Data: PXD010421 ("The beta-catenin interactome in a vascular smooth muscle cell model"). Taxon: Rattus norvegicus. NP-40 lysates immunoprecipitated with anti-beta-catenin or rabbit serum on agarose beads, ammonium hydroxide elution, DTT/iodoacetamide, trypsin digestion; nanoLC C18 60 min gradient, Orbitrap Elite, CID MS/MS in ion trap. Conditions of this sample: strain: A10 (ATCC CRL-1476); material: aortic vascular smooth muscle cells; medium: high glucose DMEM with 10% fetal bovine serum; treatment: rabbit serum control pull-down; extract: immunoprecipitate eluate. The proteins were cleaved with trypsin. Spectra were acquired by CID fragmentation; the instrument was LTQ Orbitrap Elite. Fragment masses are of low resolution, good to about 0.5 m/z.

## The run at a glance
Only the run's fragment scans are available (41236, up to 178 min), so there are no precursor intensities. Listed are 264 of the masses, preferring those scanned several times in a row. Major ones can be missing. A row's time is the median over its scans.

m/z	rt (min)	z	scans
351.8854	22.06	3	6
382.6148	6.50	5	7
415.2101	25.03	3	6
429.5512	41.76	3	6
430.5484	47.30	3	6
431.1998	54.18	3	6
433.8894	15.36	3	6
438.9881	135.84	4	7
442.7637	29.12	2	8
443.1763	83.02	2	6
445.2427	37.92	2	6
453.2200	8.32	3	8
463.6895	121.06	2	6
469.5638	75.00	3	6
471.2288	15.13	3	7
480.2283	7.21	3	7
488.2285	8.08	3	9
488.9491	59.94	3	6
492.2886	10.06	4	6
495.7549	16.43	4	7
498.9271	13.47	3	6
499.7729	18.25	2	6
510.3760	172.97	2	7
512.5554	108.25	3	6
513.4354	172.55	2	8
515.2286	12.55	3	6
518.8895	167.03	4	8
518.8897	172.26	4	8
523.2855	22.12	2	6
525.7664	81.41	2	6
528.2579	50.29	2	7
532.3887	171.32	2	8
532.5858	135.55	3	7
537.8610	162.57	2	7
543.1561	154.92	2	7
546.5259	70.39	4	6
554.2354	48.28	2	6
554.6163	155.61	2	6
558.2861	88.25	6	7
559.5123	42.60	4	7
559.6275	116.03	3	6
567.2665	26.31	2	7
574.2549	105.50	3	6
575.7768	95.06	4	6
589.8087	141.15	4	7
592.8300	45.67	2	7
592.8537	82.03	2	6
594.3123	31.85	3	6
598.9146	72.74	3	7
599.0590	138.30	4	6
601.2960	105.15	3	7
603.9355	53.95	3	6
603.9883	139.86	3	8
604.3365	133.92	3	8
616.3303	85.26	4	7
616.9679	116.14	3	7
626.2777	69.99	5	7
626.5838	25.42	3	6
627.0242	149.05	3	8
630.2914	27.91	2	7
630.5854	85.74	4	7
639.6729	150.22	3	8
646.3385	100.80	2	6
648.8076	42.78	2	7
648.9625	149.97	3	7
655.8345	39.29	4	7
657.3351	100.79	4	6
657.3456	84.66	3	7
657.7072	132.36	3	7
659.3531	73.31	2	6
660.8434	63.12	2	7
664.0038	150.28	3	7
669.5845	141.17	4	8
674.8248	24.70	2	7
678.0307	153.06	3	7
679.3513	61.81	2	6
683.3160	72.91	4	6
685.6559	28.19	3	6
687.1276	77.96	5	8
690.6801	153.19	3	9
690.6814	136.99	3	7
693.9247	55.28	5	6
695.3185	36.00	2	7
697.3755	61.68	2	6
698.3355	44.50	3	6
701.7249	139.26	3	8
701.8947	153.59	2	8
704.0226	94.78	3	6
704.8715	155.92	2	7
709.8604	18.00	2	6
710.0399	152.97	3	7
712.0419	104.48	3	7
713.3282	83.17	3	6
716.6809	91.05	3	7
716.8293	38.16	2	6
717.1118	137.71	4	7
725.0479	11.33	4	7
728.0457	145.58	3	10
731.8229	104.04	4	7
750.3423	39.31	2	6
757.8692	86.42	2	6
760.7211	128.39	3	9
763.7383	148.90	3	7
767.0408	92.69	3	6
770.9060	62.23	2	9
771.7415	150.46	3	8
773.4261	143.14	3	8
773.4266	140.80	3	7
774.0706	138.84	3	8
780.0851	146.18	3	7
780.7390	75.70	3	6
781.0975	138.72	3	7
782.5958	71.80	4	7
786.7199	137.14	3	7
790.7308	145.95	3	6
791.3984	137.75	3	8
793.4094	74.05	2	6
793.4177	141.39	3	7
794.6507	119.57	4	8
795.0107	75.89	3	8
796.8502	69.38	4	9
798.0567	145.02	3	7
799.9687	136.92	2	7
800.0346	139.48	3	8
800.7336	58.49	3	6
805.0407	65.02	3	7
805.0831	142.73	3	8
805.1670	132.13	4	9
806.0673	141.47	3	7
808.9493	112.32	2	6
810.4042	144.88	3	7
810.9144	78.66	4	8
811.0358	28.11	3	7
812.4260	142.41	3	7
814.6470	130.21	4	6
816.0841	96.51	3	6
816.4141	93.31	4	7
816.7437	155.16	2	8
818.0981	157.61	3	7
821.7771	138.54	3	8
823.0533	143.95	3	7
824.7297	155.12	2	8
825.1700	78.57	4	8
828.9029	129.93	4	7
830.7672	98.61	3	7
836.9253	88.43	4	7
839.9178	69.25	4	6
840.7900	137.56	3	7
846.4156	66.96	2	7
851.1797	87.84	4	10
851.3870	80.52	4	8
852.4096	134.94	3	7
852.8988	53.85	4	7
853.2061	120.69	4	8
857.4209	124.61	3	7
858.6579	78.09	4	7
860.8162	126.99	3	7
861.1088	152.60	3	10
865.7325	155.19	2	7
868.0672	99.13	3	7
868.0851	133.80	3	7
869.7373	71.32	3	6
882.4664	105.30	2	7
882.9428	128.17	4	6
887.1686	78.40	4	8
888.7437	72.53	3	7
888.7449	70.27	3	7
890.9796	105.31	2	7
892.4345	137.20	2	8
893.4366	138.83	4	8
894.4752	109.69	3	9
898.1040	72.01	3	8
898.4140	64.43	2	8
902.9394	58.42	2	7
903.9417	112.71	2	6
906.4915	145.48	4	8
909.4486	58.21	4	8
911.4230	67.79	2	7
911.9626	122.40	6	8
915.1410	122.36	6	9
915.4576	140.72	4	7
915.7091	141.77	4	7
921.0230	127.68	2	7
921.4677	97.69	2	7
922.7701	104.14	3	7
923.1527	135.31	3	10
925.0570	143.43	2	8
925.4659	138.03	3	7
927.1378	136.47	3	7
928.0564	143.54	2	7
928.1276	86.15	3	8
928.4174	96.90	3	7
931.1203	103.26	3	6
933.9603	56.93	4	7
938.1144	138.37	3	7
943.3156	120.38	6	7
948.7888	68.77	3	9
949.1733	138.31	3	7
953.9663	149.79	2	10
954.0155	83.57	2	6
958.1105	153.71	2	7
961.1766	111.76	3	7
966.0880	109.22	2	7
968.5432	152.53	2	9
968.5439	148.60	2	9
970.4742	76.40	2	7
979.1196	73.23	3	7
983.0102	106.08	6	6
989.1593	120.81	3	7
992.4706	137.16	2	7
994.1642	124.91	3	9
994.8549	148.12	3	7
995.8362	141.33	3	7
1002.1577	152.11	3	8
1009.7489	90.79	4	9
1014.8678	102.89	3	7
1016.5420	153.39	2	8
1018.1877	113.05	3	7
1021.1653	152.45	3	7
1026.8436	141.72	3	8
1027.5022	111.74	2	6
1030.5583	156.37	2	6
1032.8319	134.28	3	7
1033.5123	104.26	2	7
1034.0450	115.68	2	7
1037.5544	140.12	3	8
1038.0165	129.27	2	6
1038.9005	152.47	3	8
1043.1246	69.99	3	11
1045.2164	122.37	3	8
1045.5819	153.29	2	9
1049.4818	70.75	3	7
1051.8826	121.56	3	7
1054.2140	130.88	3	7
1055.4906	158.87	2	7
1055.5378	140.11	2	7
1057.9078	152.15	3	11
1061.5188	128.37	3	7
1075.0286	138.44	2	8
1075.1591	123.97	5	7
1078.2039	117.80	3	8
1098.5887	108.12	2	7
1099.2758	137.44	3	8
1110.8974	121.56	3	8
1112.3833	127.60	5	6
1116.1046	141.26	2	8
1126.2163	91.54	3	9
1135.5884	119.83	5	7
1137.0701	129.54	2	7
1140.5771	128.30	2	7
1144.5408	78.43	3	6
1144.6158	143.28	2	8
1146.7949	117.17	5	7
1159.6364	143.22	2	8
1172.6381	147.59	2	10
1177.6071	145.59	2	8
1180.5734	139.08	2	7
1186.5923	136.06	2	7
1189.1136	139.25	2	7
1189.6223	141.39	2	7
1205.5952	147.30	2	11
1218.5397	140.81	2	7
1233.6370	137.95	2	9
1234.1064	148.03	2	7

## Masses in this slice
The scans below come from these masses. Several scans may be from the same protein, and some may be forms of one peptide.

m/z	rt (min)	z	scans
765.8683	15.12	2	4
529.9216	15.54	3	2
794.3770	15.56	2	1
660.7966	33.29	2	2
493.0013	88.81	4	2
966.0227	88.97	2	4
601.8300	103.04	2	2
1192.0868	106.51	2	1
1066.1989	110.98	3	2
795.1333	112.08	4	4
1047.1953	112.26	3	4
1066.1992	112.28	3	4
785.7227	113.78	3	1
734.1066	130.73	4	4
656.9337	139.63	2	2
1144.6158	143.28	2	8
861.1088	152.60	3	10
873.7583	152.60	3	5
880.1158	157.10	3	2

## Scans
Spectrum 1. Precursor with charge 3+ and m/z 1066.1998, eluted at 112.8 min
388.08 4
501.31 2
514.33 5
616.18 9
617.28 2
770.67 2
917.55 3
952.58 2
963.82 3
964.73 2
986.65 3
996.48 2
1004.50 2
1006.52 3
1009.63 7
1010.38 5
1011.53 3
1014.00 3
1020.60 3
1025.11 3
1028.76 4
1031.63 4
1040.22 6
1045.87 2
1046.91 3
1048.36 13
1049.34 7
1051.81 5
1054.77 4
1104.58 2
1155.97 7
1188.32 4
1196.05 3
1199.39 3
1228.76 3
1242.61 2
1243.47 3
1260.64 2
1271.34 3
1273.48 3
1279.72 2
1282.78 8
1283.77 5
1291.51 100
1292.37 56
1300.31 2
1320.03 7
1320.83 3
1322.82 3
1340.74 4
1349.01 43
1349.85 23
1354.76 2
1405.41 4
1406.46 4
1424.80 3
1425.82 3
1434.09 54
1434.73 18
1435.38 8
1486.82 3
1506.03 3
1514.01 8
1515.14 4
Peptide candidates:
  [Carbamidomethyl]-IC[Carbamidomethyl]GLDPSSTLGIYFEVVNQHNAPIPQGGR 85%
Assignments: 514.33 -> y5+ | 1486.82 -> y14+ | 1048.36 -> y19++ | 1199.39 -> y22++ | 1242.61 -> y23++ | 1291.51 -> y24++ | 1349.01 -> y25++ | 1405.41 -> y26++ | 1434.09 -> y27++ | 1514.01 -> y28++ | 388.08 -> b3+ | 501.31 -> b4+ | 616.18 -> b5+ | 1434.73 -> b13+ | 617.28 -> b5+ M+1

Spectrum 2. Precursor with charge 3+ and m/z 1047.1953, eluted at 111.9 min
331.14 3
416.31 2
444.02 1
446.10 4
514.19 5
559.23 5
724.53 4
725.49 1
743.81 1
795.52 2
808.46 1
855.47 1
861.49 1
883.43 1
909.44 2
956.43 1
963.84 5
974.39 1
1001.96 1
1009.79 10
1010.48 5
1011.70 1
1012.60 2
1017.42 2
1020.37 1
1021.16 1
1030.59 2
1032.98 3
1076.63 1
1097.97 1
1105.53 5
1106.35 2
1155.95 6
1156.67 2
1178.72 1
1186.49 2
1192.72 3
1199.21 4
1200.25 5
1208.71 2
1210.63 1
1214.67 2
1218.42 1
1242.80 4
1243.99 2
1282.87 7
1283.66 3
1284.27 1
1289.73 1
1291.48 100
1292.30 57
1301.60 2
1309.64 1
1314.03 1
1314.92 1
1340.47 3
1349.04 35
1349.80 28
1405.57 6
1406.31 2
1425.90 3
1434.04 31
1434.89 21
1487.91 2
Relative to scan 1, this peptide measures about 57.01 Da lighter. The peaks in common include scan 1's y5+, y22++, y23++, y24++, y25++, y26++ and y27++. Shifted by that mass: that scan's b3+ to 331.14, b5+ to 559.23.
Peptide candidates:
  IC[Carbamidomethyl]GLDPSSTLGIYFEVVNQHNAPIPQGGR 99%
Assignments: 514.19 -> y5+ | 724.53 -> y7+ | 963.84 -> y17++ | 1105.53 -> y20++ | 1155.95 -> y21++ | 1199.21 -> y22++ | 1242.80 -> y23++ | 1291.48 -> y24++ | 1349.04 -> y25++ | 1405.57 -> y26++ | 1434.04 -> y27++ | 1009.79 -> y28+++ | 331.14 -> b3+ | 559.23 -> b5+ | 1214.67 -> b12+ | 725.49 -> y7+ M+1

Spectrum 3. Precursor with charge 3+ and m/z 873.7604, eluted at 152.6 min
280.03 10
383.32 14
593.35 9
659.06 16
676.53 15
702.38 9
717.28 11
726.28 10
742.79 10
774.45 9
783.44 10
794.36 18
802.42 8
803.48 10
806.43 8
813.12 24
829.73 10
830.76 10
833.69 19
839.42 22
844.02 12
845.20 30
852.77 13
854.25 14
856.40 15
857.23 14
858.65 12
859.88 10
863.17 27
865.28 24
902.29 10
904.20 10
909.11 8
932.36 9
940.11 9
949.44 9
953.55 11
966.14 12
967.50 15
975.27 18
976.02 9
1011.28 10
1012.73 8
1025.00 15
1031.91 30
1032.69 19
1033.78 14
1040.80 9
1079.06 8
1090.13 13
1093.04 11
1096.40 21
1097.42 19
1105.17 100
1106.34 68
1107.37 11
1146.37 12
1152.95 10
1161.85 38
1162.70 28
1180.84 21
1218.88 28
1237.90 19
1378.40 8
Peptide candidates:
  SPLIFLYVVDTC[Carbamidomethyl]LEEDDLQALK + a potassium ion in place of a proton (+37.956 Da) (site open) 40%
Assignments: 802.42 -> y7+ | 794.36 -> y13++ | 844.02 -> y14++ | 975.27 -> y16++ | 1031.91 -> y17++ | 1105.17 -> y18++ | 1161.85 -> y19++ | 845.20 -> b14++ | 1180.84 -> b20++

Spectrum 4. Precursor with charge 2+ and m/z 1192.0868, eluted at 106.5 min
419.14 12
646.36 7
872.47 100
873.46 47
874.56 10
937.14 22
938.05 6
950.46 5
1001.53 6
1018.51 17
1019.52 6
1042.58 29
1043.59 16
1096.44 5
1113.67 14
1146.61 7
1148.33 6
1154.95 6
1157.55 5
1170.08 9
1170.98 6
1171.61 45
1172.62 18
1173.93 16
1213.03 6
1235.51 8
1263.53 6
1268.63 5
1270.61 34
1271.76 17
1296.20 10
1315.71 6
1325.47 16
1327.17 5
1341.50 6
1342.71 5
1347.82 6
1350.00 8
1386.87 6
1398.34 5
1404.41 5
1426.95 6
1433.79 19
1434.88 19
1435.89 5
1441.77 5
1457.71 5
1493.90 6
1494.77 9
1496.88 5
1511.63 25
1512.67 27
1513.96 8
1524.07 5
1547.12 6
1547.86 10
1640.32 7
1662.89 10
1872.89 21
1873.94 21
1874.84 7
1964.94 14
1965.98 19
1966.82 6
Peptide candidates:
  FEAYPNDLYVEGLPENIPFR 99%
Assignments: 419.14 -> y3+ | 646.36 -> y5+ | 872.47 -> y7+ | 1042.58 -> y9+ | 1171.61 -> y10+ | 1270.61 -> y11+ | 1433.79 -> y12+ | 1872.89 -> y16+ | 937.14 -> y16++ | 1018.51 -> y17++ | 950.46 -> b8+ | 1113.67 -> b9+ | 1341.50 -> b11+ | 1511.63 -> b13+ | 1964.94 -> b17+ | 1096.44 -> b9-NH3+ | 1493.90 -> b13-H2O+ | 1494.77 -> b13-NH3+ | 873.46 -> y7+ M+1 | 1043.59 -> y9+ M+1 | 1172.62 -> y10+ M+1 | 1271.76 -> y11+ M+1 | 1434.88 -> y12+ M+1 | 1512.67 -> b13+ M+1 | 1873.94 -> y16+ M+1 | 1965.98 -> b17+ M+1

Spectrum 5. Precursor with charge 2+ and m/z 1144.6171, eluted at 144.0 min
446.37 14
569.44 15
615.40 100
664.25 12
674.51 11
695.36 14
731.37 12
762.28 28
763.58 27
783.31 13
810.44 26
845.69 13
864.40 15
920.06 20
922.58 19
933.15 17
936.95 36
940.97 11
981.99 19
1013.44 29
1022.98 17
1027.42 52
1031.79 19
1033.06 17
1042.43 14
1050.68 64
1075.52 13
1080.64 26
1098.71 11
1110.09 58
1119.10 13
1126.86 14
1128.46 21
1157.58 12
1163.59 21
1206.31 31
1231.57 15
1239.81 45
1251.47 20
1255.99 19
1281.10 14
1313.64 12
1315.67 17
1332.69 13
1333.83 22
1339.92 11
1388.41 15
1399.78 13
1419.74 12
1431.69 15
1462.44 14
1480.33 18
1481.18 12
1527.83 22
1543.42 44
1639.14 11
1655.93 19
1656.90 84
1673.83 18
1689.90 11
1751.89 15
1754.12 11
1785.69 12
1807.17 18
Peptide candidates: no peptide assigned

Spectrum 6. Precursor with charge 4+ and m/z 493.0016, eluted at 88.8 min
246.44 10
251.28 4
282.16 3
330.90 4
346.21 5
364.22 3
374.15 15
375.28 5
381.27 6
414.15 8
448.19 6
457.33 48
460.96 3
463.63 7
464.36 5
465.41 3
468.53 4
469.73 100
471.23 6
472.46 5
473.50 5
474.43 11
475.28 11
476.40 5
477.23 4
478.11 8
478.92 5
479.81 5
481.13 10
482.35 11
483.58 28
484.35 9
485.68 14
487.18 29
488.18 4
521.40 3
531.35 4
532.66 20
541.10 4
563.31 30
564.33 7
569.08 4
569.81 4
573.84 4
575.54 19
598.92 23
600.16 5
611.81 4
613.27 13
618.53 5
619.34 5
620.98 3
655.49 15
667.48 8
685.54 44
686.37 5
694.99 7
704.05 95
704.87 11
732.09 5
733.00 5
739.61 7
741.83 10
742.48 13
Peptide candidates:
  HLLQAPLDDAQEILQAR plus a calcium ion in place of two protons (+37.947 Da), site not determined 90%
Assignments: 374.15 -> y3+ | 487.18 -> y4+ | 483.58 -> y8++ | 598.92 -> y10++ | 655.49 -> y11++ | 704.05 -> y12++ | 364.22 -> b3+ | 563.31 -> b5+ | 685.54 -> b12++ | 741.83 -> b13++ | 375.28 -> y3+ M+1 | 488.18 -> y4+ M+1 | 564.33 -> b5+ M+1

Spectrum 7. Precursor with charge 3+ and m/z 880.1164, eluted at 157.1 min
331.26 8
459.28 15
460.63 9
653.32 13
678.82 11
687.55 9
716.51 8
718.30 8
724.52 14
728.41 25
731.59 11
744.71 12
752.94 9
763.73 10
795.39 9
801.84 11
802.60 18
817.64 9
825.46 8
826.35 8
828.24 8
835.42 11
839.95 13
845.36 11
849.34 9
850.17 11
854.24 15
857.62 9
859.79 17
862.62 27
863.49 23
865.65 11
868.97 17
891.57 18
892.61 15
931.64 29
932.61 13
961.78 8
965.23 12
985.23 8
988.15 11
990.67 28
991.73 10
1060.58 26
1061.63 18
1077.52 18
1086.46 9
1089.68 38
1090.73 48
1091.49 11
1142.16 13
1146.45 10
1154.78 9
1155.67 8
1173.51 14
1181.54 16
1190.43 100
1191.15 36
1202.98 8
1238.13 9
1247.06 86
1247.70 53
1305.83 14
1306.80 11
Peptide candidates:
  [Carbamidomethyl]-SPLIFLYVVDTC[Carbamidomethyl]LEEDDLQALK 85%
Assignments: 331.26 -> y3+ | 459.28 -> y4+ | 687.55 -> y6+ | 802.60 -> y7+ | 931.64 -> y8+ | 1060.58 -> y9+ | 1173.51 -> y10+ | 718.30 -> y12++ | 1086.46 -> y18++ | 1247.70 -> y21++ | 728.41 -> b6+ | 891.57 -> b7+ | 990.67 -> b8+ | 1089.68 -> b9+ | 1305.83 -> b11+ | 653.32 -> b11++ | 1090.73 -> b18++ | 1154.78 -> b19++ | 1190.43 -> b20++ | 1247.06 -> b21++ | 932.61 -> y8+ M+1 | 991.73 -> b8+ M+1 | 1061.63 -> y9+ M+1 | 1306.80 -> b11+ M+1

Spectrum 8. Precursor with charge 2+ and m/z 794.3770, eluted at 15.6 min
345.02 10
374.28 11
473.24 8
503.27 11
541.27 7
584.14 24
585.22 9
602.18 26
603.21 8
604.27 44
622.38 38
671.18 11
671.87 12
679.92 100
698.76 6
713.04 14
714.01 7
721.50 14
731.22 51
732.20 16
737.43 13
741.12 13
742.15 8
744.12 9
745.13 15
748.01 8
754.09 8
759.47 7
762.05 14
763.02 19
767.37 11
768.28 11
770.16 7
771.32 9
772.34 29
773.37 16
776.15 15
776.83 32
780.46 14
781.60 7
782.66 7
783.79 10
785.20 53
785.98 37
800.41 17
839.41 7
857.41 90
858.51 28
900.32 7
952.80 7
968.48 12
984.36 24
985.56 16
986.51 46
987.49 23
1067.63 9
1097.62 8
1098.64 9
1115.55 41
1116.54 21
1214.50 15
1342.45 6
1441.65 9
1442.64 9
Peptide candidates:
  [Carbamidomethyl]-GDDKEEGPVTEQVK 90%
Assignments: 374.28 -> y3+ | 503.27 -> y4+ | 604.27 -> y5+ | 800.41 -> y7+ | 857.41 -> y8+ | 986.51 -> y9+ | 1115.55 -> y10+ | 622.38 -> y11++ | 679.92 -> y12++ | 737.43 -> y13++ | 345.02 -> b3+ | 473.24 -> b4+ | 602.18 -> b5+ | 731.22 -> b6+ | 984.36 -> b9+ | 1214.50 -> b11+ | 1342.45 -> b12+ | 671.87 -> b12++ | 1441.65 -> b13+ | 721.50 -> b13++ | 839.41 -> y8-H2O+ | 968.48 -> y9-H2O+ | 1097.62 -> y10-H2O+ | 584.14 -> b5-H2O+ | 770.16 -> b7-H2O+ | 771.32 -> b7-NH3+ | 785.20 -> p-H2O++ | 603.21 -> b5+ M+1 | 732.20 -> b6+ M+1 | 858.51 -> y8+ M+1 | 987.49 -> y9+ M+1 | 1116.54 -> y10+ M+1 | 1442.64 -> b13+ M+1

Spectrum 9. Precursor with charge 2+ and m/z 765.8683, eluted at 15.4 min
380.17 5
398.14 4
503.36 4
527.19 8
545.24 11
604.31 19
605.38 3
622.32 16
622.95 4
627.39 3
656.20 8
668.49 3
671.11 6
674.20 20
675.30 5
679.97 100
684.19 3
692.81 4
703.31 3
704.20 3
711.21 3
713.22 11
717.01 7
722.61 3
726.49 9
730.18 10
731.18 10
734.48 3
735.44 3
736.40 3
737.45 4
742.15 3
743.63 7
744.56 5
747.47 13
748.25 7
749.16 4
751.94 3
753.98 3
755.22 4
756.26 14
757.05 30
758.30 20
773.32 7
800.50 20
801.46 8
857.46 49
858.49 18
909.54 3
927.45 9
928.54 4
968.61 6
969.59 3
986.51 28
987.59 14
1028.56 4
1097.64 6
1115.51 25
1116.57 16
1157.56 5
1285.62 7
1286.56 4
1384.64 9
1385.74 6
Compared with scan 8, this peptide measures about 57.02 Da lighter. Recurring here: scan 8's y5+, y7+, y8+, y9+, y10+, y11++, y12++ and y13++. Moved by the same mass: scan 8's b5+ to 545.24, b6+ to 674.20, b9+ to 927.45, b11+ to 1157.56, b12+ to 1285.62.
Peptide candidates:
  GDDKEEGPVTEQVK 99%
Assignments: 503.36 -> y4+ | 604.31 -> y5+ | 800.50 -> y7+ | 857.46 -> y8+ | 986.51 -> y9+ | 1115.51 -> y10+ | 622.32 -> y11++ | 679.97 -> y12++ | 737.45 -> y13++ | 545.24 -> b5+ | 674.20 -> b6+ | 731.18 -> b7+ | 927.45 -> b9+ | 1028.56 -> b10+ | 1157.56 -> b11+ | 1285.62 -> b12+ | 1384.64 -> b13+ | 1097.64 -> y10-H2O+ | 398.14 -> b4-H2O+ | 527.19 -> b5-H2O+ | 656.20 -> b6-H2O+ | 713.22 -> b7-H2O+ | 757.05 -> p-H2O++ | 605.38 -> y5+ M+1 | 675.30 -> b6+ M+1 | 801.46 -> y7+ M+1 | 858.49 -> y8+ M+1 | 928.54 -> b9+ M+1 | 987.59 -> y9+ M+1 | 1116.57 -> y10+ M+1 | 1286.56 -> b12+ M+1 | 1385.74 -> b13+ M+1

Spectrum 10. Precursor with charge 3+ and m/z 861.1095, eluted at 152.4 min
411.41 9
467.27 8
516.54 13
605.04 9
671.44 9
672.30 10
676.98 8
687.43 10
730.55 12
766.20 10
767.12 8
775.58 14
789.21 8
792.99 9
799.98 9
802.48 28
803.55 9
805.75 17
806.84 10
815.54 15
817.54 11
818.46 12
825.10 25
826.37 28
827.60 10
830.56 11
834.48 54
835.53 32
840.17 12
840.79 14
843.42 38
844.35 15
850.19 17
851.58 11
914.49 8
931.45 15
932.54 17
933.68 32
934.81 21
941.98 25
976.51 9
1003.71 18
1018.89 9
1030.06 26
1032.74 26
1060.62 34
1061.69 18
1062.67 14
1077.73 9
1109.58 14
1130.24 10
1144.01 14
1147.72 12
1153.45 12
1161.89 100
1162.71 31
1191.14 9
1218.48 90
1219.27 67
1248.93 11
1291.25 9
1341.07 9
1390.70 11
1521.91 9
Compared with scan 7, the neutral mass is about 57.02 Da lighter. Recurring here: scan 7's y6+, y7+, y8+ and y9+. Shifted by that mass: scan 7's b6+ to 671.44, b7+ to 834.48, b8+ to 933.68, b9+ to 1032.74, b11+ to 1248.93.
Peptide candidates:
  SPLIFLYVVDTC[Carbamidomethyl]LEEDDLQALK 99%
Assignments: 687.43 -> y6+ | 802.48 -> y7+ | 931.45 -> y8+ | 1060.62 -> y9+ | 775.58 -> y13++ | 825.10 -> y14++ | 411.41 -> b4+ | 671.44 -> b6+ | 834.48 -> b7+ | 933.68 -> b8+ | 1032.74 -> b9+ | 1147.72 -> b10+ | 1248.93 -> b11+ | 1521.91 -> b13+ | 826.37 -> b14++ | 1161.89 -> b20++ | 1218.48 -> b21++ | 914.49 -> y8-NH3+ | 803.55 -> y7+ M+1 | 835.53 -> b7+ M+1 | 934.81 -> b8+ M+1 | 1061.69 -> y9+ M+1

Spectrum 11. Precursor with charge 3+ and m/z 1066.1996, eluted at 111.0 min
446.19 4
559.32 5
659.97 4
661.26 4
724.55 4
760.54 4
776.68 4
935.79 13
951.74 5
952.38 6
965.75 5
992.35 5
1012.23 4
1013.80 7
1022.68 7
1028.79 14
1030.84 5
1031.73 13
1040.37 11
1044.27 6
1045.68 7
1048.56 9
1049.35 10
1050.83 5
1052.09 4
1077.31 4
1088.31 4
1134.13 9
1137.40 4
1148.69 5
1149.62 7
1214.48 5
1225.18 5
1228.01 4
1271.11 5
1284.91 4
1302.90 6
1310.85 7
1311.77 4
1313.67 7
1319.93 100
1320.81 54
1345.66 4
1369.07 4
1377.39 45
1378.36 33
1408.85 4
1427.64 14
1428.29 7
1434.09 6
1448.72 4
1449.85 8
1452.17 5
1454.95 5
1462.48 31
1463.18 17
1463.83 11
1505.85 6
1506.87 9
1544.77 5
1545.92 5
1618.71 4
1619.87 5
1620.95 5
Peptide candidates:
  IC[Carbamidomethyl]GLDPSSTLGIYFEVVNQH[Carbamidomethyl]NAPIPQGGR 30%
Assignments: 724.55 -> y7+ | 1345.66 -> y12+ | 1048.56 -> y18++ | 1077.31 -> y19++ | 1271.11 -> y23++ | 1319.93 -> y24++ | 1377.39 -> y25++ | 1462.48 -> y27++ | 1028.79 -> y28+++ | 559.32 -> b5+ | 1454.95 -> b26++ | 1427.64 -> y13-NH3+ | 1040.37 -> y18-NH3++ | 1506.87 -> b14-H2O+

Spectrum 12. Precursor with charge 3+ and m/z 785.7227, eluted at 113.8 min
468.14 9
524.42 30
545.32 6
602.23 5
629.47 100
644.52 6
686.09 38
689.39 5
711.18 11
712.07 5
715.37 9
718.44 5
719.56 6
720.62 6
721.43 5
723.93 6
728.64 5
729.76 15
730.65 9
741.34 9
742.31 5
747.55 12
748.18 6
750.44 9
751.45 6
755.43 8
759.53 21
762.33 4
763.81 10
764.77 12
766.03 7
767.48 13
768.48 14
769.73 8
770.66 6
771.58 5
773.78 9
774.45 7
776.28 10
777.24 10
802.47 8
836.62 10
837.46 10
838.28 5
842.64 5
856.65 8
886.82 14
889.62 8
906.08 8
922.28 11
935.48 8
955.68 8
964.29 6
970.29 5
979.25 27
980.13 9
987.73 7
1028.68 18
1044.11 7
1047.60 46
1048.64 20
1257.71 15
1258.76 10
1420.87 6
Peptide candidates:
  DALVNAVVDPLSAYSSAVSSVPR and a calcium ion in place of two protons (+37.947 Da), position not fixed by the fragments 90%
Assignments: 545.32 -> y5+ | 644.52 -> y6+ | 715.37 -> y7+ | 802.47 -> y8+ | 889.62 -> y9+ | 1420.87 -> y14+ | 711.18 -> y14++ | 886.82 -> y17++ | 922.28 -> y18++ | 979.25 -> y19++ | 1028.68 -> y20++ | 935.48 -> b9+ | 777.24 -> b15++ | 856.65 -> b17++ | 906.08 -> b18++ | 768.48 -> b15-H2O++

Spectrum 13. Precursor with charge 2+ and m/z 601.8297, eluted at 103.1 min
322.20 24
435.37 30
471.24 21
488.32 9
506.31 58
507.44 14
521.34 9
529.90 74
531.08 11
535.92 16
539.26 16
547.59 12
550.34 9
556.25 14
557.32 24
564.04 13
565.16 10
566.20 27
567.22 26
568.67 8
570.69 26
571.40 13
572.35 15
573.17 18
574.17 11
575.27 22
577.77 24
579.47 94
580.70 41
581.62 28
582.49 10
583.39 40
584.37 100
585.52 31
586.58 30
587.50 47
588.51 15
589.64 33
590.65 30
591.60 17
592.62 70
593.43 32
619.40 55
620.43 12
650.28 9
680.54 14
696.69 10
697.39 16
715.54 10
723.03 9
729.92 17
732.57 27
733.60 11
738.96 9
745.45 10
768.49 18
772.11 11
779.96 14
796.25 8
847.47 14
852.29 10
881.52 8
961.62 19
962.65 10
Peptide candidates:
  [Carbamidomethyl]-SPNDLLALFR 85%
Assignments: 322.20 -> y2+ | 435.37 -> y3+ | 506.31 -> y4+ | 619.40 -> y5+ | 732.57 -> y6+ | 847.47 -> y7+ | 961.62 -> y8+ | 529.90 -> y9++ | 471.24 -> b4+ | 584.37 -> b5+ | 697.39 -> b6+ | 768.49 -> b7+ | 881.52 -> b8+ | 488.32 -> y4-H2O+ | 715.54 -> y6-NH3+ | 592.62 -> p-H2O++ | 507.44 -> y4+ M+1 | 585.52 -> b5+ M+1 | 620.43 -> y5+ M+1 | 733.60 -> y6+ M+1 | 962.65 -> y8+ M+1

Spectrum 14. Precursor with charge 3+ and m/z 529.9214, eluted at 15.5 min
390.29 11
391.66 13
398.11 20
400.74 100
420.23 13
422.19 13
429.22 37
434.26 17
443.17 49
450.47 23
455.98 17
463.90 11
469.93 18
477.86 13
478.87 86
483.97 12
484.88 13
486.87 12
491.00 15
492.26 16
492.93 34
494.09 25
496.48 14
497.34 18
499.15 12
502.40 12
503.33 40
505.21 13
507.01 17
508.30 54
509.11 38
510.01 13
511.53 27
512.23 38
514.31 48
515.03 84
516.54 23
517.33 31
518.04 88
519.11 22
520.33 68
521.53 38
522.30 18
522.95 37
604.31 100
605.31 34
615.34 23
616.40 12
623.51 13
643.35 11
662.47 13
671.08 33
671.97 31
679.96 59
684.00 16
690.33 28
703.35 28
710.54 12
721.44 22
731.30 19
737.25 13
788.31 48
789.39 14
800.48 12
Same neutral mass as scan 8, in a different charge state and at about the same time. Shared peaks include that scan's b6+, b13++, y4+, y5+, y7+ and y12++.
Peptide candidates:
  [Carbamidomethyl]-GDDKEEGPVTEQVK 70%
  GD[Carbamidomethyl]DKEEGPVTEQVK 10%
Assignments for the leading candidate: 503.33 -> y4+ | 604.31 -> y5+ | 703.35 -> y6+ | 800.48 -> y7+ | 400.74 -> y7++ | 429.22 -> y8++ | 679.96 -> y12++ | 731.30 -> b6+ | 788.31 -> b7+ | 443.17 -> b8++ | 492.93 -> b9++ | 721.44 -> b13++ | 605.31 -> y5+ M+1 | 789.39 -> b7+ M+1

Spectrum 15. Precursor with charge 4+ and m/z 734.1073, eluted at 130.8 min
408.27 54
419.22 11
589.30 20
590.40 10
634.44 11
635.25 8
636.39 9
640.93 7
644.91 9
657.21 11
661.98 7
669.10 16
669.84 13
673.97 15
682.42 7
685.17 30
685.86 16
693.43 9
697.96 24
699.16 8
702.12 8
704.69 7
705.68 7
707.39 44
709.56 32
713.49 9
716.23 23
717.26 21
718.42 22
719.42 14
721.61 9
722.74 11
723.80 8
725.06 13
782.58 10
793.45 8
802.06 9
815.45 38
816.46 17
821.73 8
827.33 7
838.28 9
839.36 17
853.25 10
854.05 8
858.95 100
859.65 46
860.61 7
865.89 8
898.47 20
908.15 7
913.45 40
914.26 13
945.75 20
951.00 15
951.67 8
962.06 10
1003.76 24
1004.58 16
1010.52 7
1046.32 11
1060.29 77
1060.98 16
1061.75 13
Peptide candidates:
  VPYPVFESNPEFLYVEGLPEGIPFR with a calcium ion in place of two protons (+37.947 Da); the site is not settled 40%
Assignments: 419.22 -> y3+ | 589.30 -> y5+ | 718.42 -> y6+ | 815.45 -> y7+ | 408.27 -> y7++ | 838.28 -> y14++ | 951.00 -> y16++ | 1003.76 -> b17++ | 1060.29 -> b18++ | 590.40 -> y5+ M+1 | 816.46 -> y7+ M+1

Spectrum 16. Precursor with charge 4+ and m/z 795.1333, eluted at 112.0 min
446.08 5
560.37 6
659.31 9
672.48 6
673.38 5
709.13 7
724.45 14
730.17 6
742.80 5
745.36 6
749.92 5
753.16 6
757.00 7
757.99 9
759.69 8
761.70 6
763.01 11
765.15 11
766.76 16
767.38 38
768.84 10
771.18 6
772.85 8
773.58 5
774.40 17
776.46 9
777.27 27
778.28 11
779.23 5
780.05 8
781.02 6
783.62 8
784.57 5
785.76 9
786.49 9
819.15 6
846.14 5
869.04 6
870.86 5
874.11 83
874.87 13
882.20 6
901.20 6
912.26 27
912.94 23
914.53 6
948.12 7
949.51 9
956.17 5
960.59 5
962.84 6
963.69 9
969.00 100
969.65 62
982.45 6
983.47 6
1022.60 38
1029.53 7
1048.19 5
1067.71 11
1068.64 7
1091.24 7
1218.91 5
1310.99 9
Peptide candidates:
  IC[Carbamidomethyl]GLDPSSTLGIYFEVVNQHNAPIPQGGR + a calcium ion in place of two protons (+37.947 Da) (site open) 40%
Assignments: 724.45 -> y7+ | 901.20 -> y16++ | 982.45 -> y17++ | 1067.71 -> y19++ | 874.11 -> y24+++ | 912.26 -> y25+++ | 969.00 -> y27+++ | 1022.60 -> y28+++ | 763.01 -> b14++ | 1029.53 -> y10-NH3+

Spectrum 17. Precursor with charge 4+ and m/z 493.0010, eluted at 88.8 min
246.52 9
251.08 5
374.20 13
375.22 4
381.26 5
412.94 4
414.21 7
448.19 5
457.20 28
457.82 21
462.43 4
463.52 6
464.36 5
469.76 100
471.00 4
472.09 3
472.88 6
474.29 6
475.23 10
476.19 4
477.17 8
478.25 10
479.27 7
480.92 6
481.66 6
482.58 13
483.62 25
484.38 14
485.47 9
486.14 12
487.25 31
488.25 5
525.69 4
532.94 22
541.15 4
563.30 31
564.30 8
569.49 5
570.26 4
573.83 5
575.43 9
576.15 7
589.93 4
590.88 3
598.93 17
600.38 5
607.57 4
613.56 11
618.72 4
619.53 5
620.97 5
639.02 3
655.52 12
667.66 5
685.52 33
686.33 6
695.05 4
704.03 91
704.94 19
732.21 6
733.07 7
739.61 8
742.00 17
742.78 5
Same precursor as scan 6 and at about the same time. A modification may sit on another residue here, which would move the fragments between the two sites. Recurring here: scan 6's b5+, b12++, b13++, y3+, y4+, y10++, y11++ and y12++.
Peptide candidates:
  HLLQAPLDDAQEILQAR + a calcium ion in place of two protons (+37.947 Da) (site open) 90%
Assignments: 374.20 -> y3+ | 487.25 -> y4+ | 600.38 -> y5+ | 598.93 -> y10++ | 655.52 -> y11++ | 704.03 -> y12++ | 251.08 -> b2+ | 563.30 -> b5+ | 685.52 -> b12++ | 742.00 -> b13++ | 475.23 -> b4-NH3+ | 375.22 -> y3+ M+1 | 476.19 -> b4-NH3+ M+1 | 488.25 -> y4+ M+1 | 564.30 -> b5+ M+1

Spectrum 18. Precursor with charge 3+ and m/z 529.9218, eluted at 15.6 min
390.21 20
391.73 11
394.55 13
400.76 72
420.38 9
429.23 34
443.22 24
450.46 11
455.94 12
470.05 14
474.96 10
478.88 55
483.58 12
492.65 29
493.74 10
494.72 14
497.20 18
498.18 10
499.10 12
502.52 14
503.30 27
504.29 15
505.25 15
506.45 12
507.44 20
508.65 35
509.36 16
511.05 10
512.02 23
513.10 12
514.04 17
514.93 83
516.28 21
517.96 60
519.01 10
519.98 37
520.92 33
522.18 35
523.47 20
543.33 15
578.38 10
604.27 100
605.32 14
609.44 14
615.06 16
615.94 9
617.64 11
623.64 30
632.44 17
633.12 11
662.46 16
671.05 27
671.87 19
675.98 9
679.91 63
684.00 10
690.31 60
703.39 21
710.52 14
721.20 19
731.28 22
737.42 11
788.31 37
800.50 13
Same neutral mass as scan 8, in a different charge state and at about the same time. Recurring here: scan 8's b6+, y4+, y5+, y7+, y12++ and y13++.
Peptide candidates:
  [Carbamidomethyl]-GDDKEEGPVTEQVK 65%
  GD[Carbamidomethyl]DKEEGPVTEQVK 15%
Assignments for the leading candidate: 503.30 -> y4+ | 604.27 -> y5+ | 703.39 -> y6+ | 800.50 -> y7+ | 400.76 -> y7++ | 429.23 -> y8++ | 679.91 -> y12++ | 737.42 -> y13++ | 731.28 -> b6+ | 788.31 -> b7+ | 443.22 -> b8++ | 543.33 -> b10++ | 605.32 -> y5+ M+1

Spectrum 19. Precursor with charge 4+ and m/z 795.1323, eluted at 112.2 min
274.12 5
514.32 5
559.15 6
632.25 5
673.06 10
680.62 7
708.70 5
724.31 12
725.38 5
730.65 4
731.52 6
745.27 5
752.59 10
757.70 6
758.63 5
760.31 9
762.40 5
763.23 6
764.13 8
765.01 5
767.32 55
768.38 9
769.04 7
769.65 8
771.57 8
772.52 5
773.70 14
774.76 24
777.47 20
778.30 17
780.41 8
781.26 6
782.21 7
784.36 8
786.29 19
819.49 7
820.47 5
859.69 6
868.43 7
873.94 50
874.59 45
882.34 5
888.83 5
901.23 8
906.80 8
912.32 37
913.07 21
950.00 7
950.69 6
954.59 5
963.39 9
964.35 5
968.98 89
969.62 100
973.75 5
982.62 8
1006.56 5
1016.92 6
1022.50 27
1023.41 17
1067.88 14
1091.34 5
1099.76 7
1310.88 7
Peptide candidates: unassigned

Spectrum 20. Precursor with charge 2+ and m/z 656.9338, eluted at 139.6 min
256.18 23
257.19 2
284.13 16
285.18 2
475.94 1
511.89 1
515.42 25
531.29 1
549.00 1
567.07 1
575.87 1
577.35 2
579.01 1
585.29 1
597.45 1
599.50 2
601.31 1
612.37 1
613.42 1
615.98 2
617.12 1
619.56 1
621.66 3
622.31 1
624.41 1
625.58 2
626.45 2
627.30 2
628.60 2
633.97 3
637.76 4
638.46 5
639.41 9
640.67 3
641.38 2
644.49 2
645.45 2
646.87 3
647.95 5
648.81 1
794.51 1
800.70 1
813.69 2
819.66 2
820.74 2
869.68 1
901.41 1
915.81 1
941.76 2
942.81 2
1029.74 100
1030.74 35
Peptide candidates: none found

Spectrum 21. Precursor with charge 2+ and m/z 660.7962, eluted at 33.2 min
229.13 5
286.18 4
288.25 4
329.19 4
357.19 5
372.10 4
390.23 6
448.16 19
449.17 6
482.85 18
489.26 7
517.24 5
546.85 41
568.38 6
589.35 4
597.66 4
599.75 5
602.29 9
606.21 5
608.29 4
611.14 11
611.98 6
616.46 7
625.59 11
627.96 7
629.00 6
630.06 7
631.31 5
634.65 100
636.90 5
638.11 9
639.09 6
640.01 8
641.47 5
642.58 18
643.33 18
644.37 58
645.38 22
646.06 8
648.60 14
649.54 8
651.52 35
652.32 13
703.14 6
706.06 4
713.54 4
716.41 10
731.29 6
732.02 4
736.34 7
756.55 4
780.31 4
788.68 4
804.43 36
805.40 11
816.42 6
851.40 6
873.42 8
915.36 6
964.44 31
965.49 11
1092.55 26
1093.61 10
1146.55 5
Peptide candidates:
  VEGAC[Carbamidomethyl]C[Carbamidomethyl]PVC[Carbamidomethyl]LR 99%
Assignments: 288.25 -> y2+ | 448.16 -> y3+ | 644.37 -> y5+ | 804.43 -> y6+ | 964.44 -> y7+ | 482.85 -> y7++ | 1092.55 -> y9+ | 546.85 -> y9++ | 611.14 -> y10++ | 229.13 -> b2+ | 286.18 -> b3+ | 357.19 -> b4+ | 517.24 -> b5+ | 873.42 -> b8+ | 1146.55 -> b10+ | 602.29 -> y10-H2O++ | 329.19 -> a4+ | 489.26 -> a5+ | 651.52 -> p-H2O++ | 449.17 -> y3+ M+1 | 645.38 -> y5+ M+1 | 805.40 -> y6+ M+1 | 965.49 -> y7+ M+1 | 1093.61 -> y9+ M+1

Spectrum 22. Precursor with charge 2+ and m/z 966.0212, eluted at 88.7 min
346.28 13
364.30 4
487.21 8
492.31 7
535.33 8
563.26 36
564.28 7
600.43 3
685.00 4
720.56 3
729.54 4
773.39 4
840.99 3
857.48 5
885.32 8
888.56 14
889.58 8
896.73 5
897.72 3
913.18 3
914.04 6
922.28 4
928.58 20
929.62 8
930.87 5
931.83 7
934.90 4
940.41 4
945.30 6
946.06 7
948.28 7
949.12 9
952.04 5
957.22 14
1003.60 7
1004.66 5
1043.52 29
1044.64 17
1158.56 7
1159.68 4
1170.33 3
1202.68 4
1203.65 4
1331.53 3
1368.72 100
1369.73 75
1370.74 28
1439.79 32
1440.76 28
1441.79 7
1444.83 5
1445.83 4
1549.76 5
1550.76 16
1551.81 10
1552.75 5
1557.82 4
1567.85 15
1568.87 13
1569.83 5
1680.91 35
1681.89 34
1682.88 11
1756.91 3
Relative to scan 17, this peptide measures about 37.95 Da lighter. Shared peaks include scan 17's b5+, y4+ and y5+. Shifted by that mass, divided by the ion's charge: scan 17's y12++ to 685.00.
Peptide candidates:
  HLLQAPLDDAQEILQAR 99%
Assignments: 487.21 -> y4+ | 600.43 -> y5+ | 729.54 -> y6+ | 857.48 -> y7+ | 928.58 -> y8+ | 1043.52 -> y9+ | 1158.56 -> y10+ | 1368.72 -> y12+ | 685.00 -> y12++ | 1439.79 -> y13+ | 720.56 -> y13++ | 1567.85 -> y14+ | 1680.91 -> y15+ | 840.99 -> y15++ | 364.30 -> b3+ | 492.31 -> b4+ | 563.26 -> b5+ | 773.39 -> b7+ | 888.56 -> b8+ | 1003.60 -> b9+ | 1202.68 -> b11+ | 1331.53 -> b12+ | 1444.83 -> b13+ | 1557.82 -> b14+ | 1756.91 -> b16+ | 1549.76 -> y14-H2O+ | 1550.76 -> y14-NH3+ | 346.28 -> b3-H2O+ | 535.33 -> a5+ | 957.22 -> p-H2O++ | 564.28 -> b5+ M+1 | 889.58 -> b8+ M+1 | 929.62 -> y8+ M+1 | 1004.66 -> b9+ M+1 | 1044.64 -> y9+ M+1 | 1159.68 -> y10+ M+1 | 1203.65 -> b11+ M+1 | 1369.73 -> y12+ M+1 | 1440.76 -> y13+ M+1 | 1445.83 -> b13+ M+1 | 1551.81 -> y14-NH3+ M+1 | 1568.87 -> y14+ M+1 | 1681.89 -> y15+ M+1

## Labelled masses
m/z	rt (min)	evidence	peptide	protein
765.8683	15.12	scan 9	GDDKEEGPVTEQVK	Atxn2l
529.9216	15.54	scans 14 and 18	[Carbamidomethyl]-GDDKEEGPVTEQVK (uncertain)	Atxn2l, if the peptide is right
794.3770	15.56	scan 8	[Carbamidomethyl]-GDDKEEGPVTEQVK	Atxn2l
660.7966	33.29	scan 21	VEGAC[Carbamidomethyl]C[Carbamidomethyl]PVC[Carbamidomethyl]LR	Pxdn
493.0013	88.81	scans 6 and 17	HLLQAPLDDAQEILQAR with a calcium ion in place of two protons (+37.947 Da) (unlocalised)	Sec23b
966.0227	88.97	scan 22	HLLQAPLDDAQEILQAR	Sec23b
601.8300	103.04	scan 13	[Carbamidomethyl]-SPNDLLALFR	Pxdn
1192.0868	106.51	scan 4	FEAYPNDLYVEGLPENIPFR	Gtf2i
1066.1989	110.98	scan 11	IC[Carbamidomethyl]GLDPSSTLGIYFEVVNQH[Carbamidomethyl]NAPIPQGGR (only a guess)	Sec23b, if the peptide is right
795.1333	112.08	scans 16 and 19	IC[Carbamidomethyl]GLDPSSTLGIYFEVVNQHNAPIPQGGR with a calcium ion in place of two protons (+37.947 Da) (unlocalised) (only a guess)	Sec23b, if the peptide is right
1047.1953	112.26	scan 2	IC[Carbamidomethyl]GLDPSSTLGIYFEVVNQHNAPIPQGGR	Sec23b
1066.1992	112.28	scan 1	[Carbamidomethyl]-IC[Carbamidomethyl]GLDPSSTLGIYFEVVNQHNAPIPQGGR	Sec23b
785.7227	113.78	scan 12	DALVNAVVDPLSAYSSAVSSVPR with a calcium ion in place of two protons (+37.947 Da) (unlocalised)	Sec24b
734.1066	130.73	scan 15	VPYPVFESNPEFLYVEGLPEGIPFR plus a calcium ion in place of two protons (+37.947 Da), site not determined (only a guess)	Gtf2i, if the peptide is right
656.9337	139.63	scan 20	unassigned	-
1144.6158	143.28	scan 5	unassigned	-
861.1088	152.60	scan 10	SPLIFLYVVDTC[Carbamidomethyl]LEEDDLQALK	Sec23b
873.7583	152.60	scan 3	SPLIFLYVVDTC[Carbamidomethyl]LEEDDLQALK with a potassium ion in place of a proton (+37.956 Da); the site is not settled (only a guess)	Sec23b, if the peptide is right
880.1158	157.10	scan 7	[Carbamidomethyl]-SPLIFLYVVDTC[Carbamidomethyl]LEEDDLQALK	Sec23b

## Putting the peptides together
- Scans 1, 2, 6, 7, 10, 17 and 22: 3 peptides of Protein transport protein SEC23 (Sec23b, A0A8I5ZKS5). These scans cover residues 127-148, 450-478 and 685-701 of its 767 residues. Scans 3, 11 and 16 may belong here too.
- Scans 13 and 21: 2 peptides of Peroxidasin (Pxdn, A0A0G2JWB6). These scans cover residues 650-659 and 1458-1468 of its 1475 residues.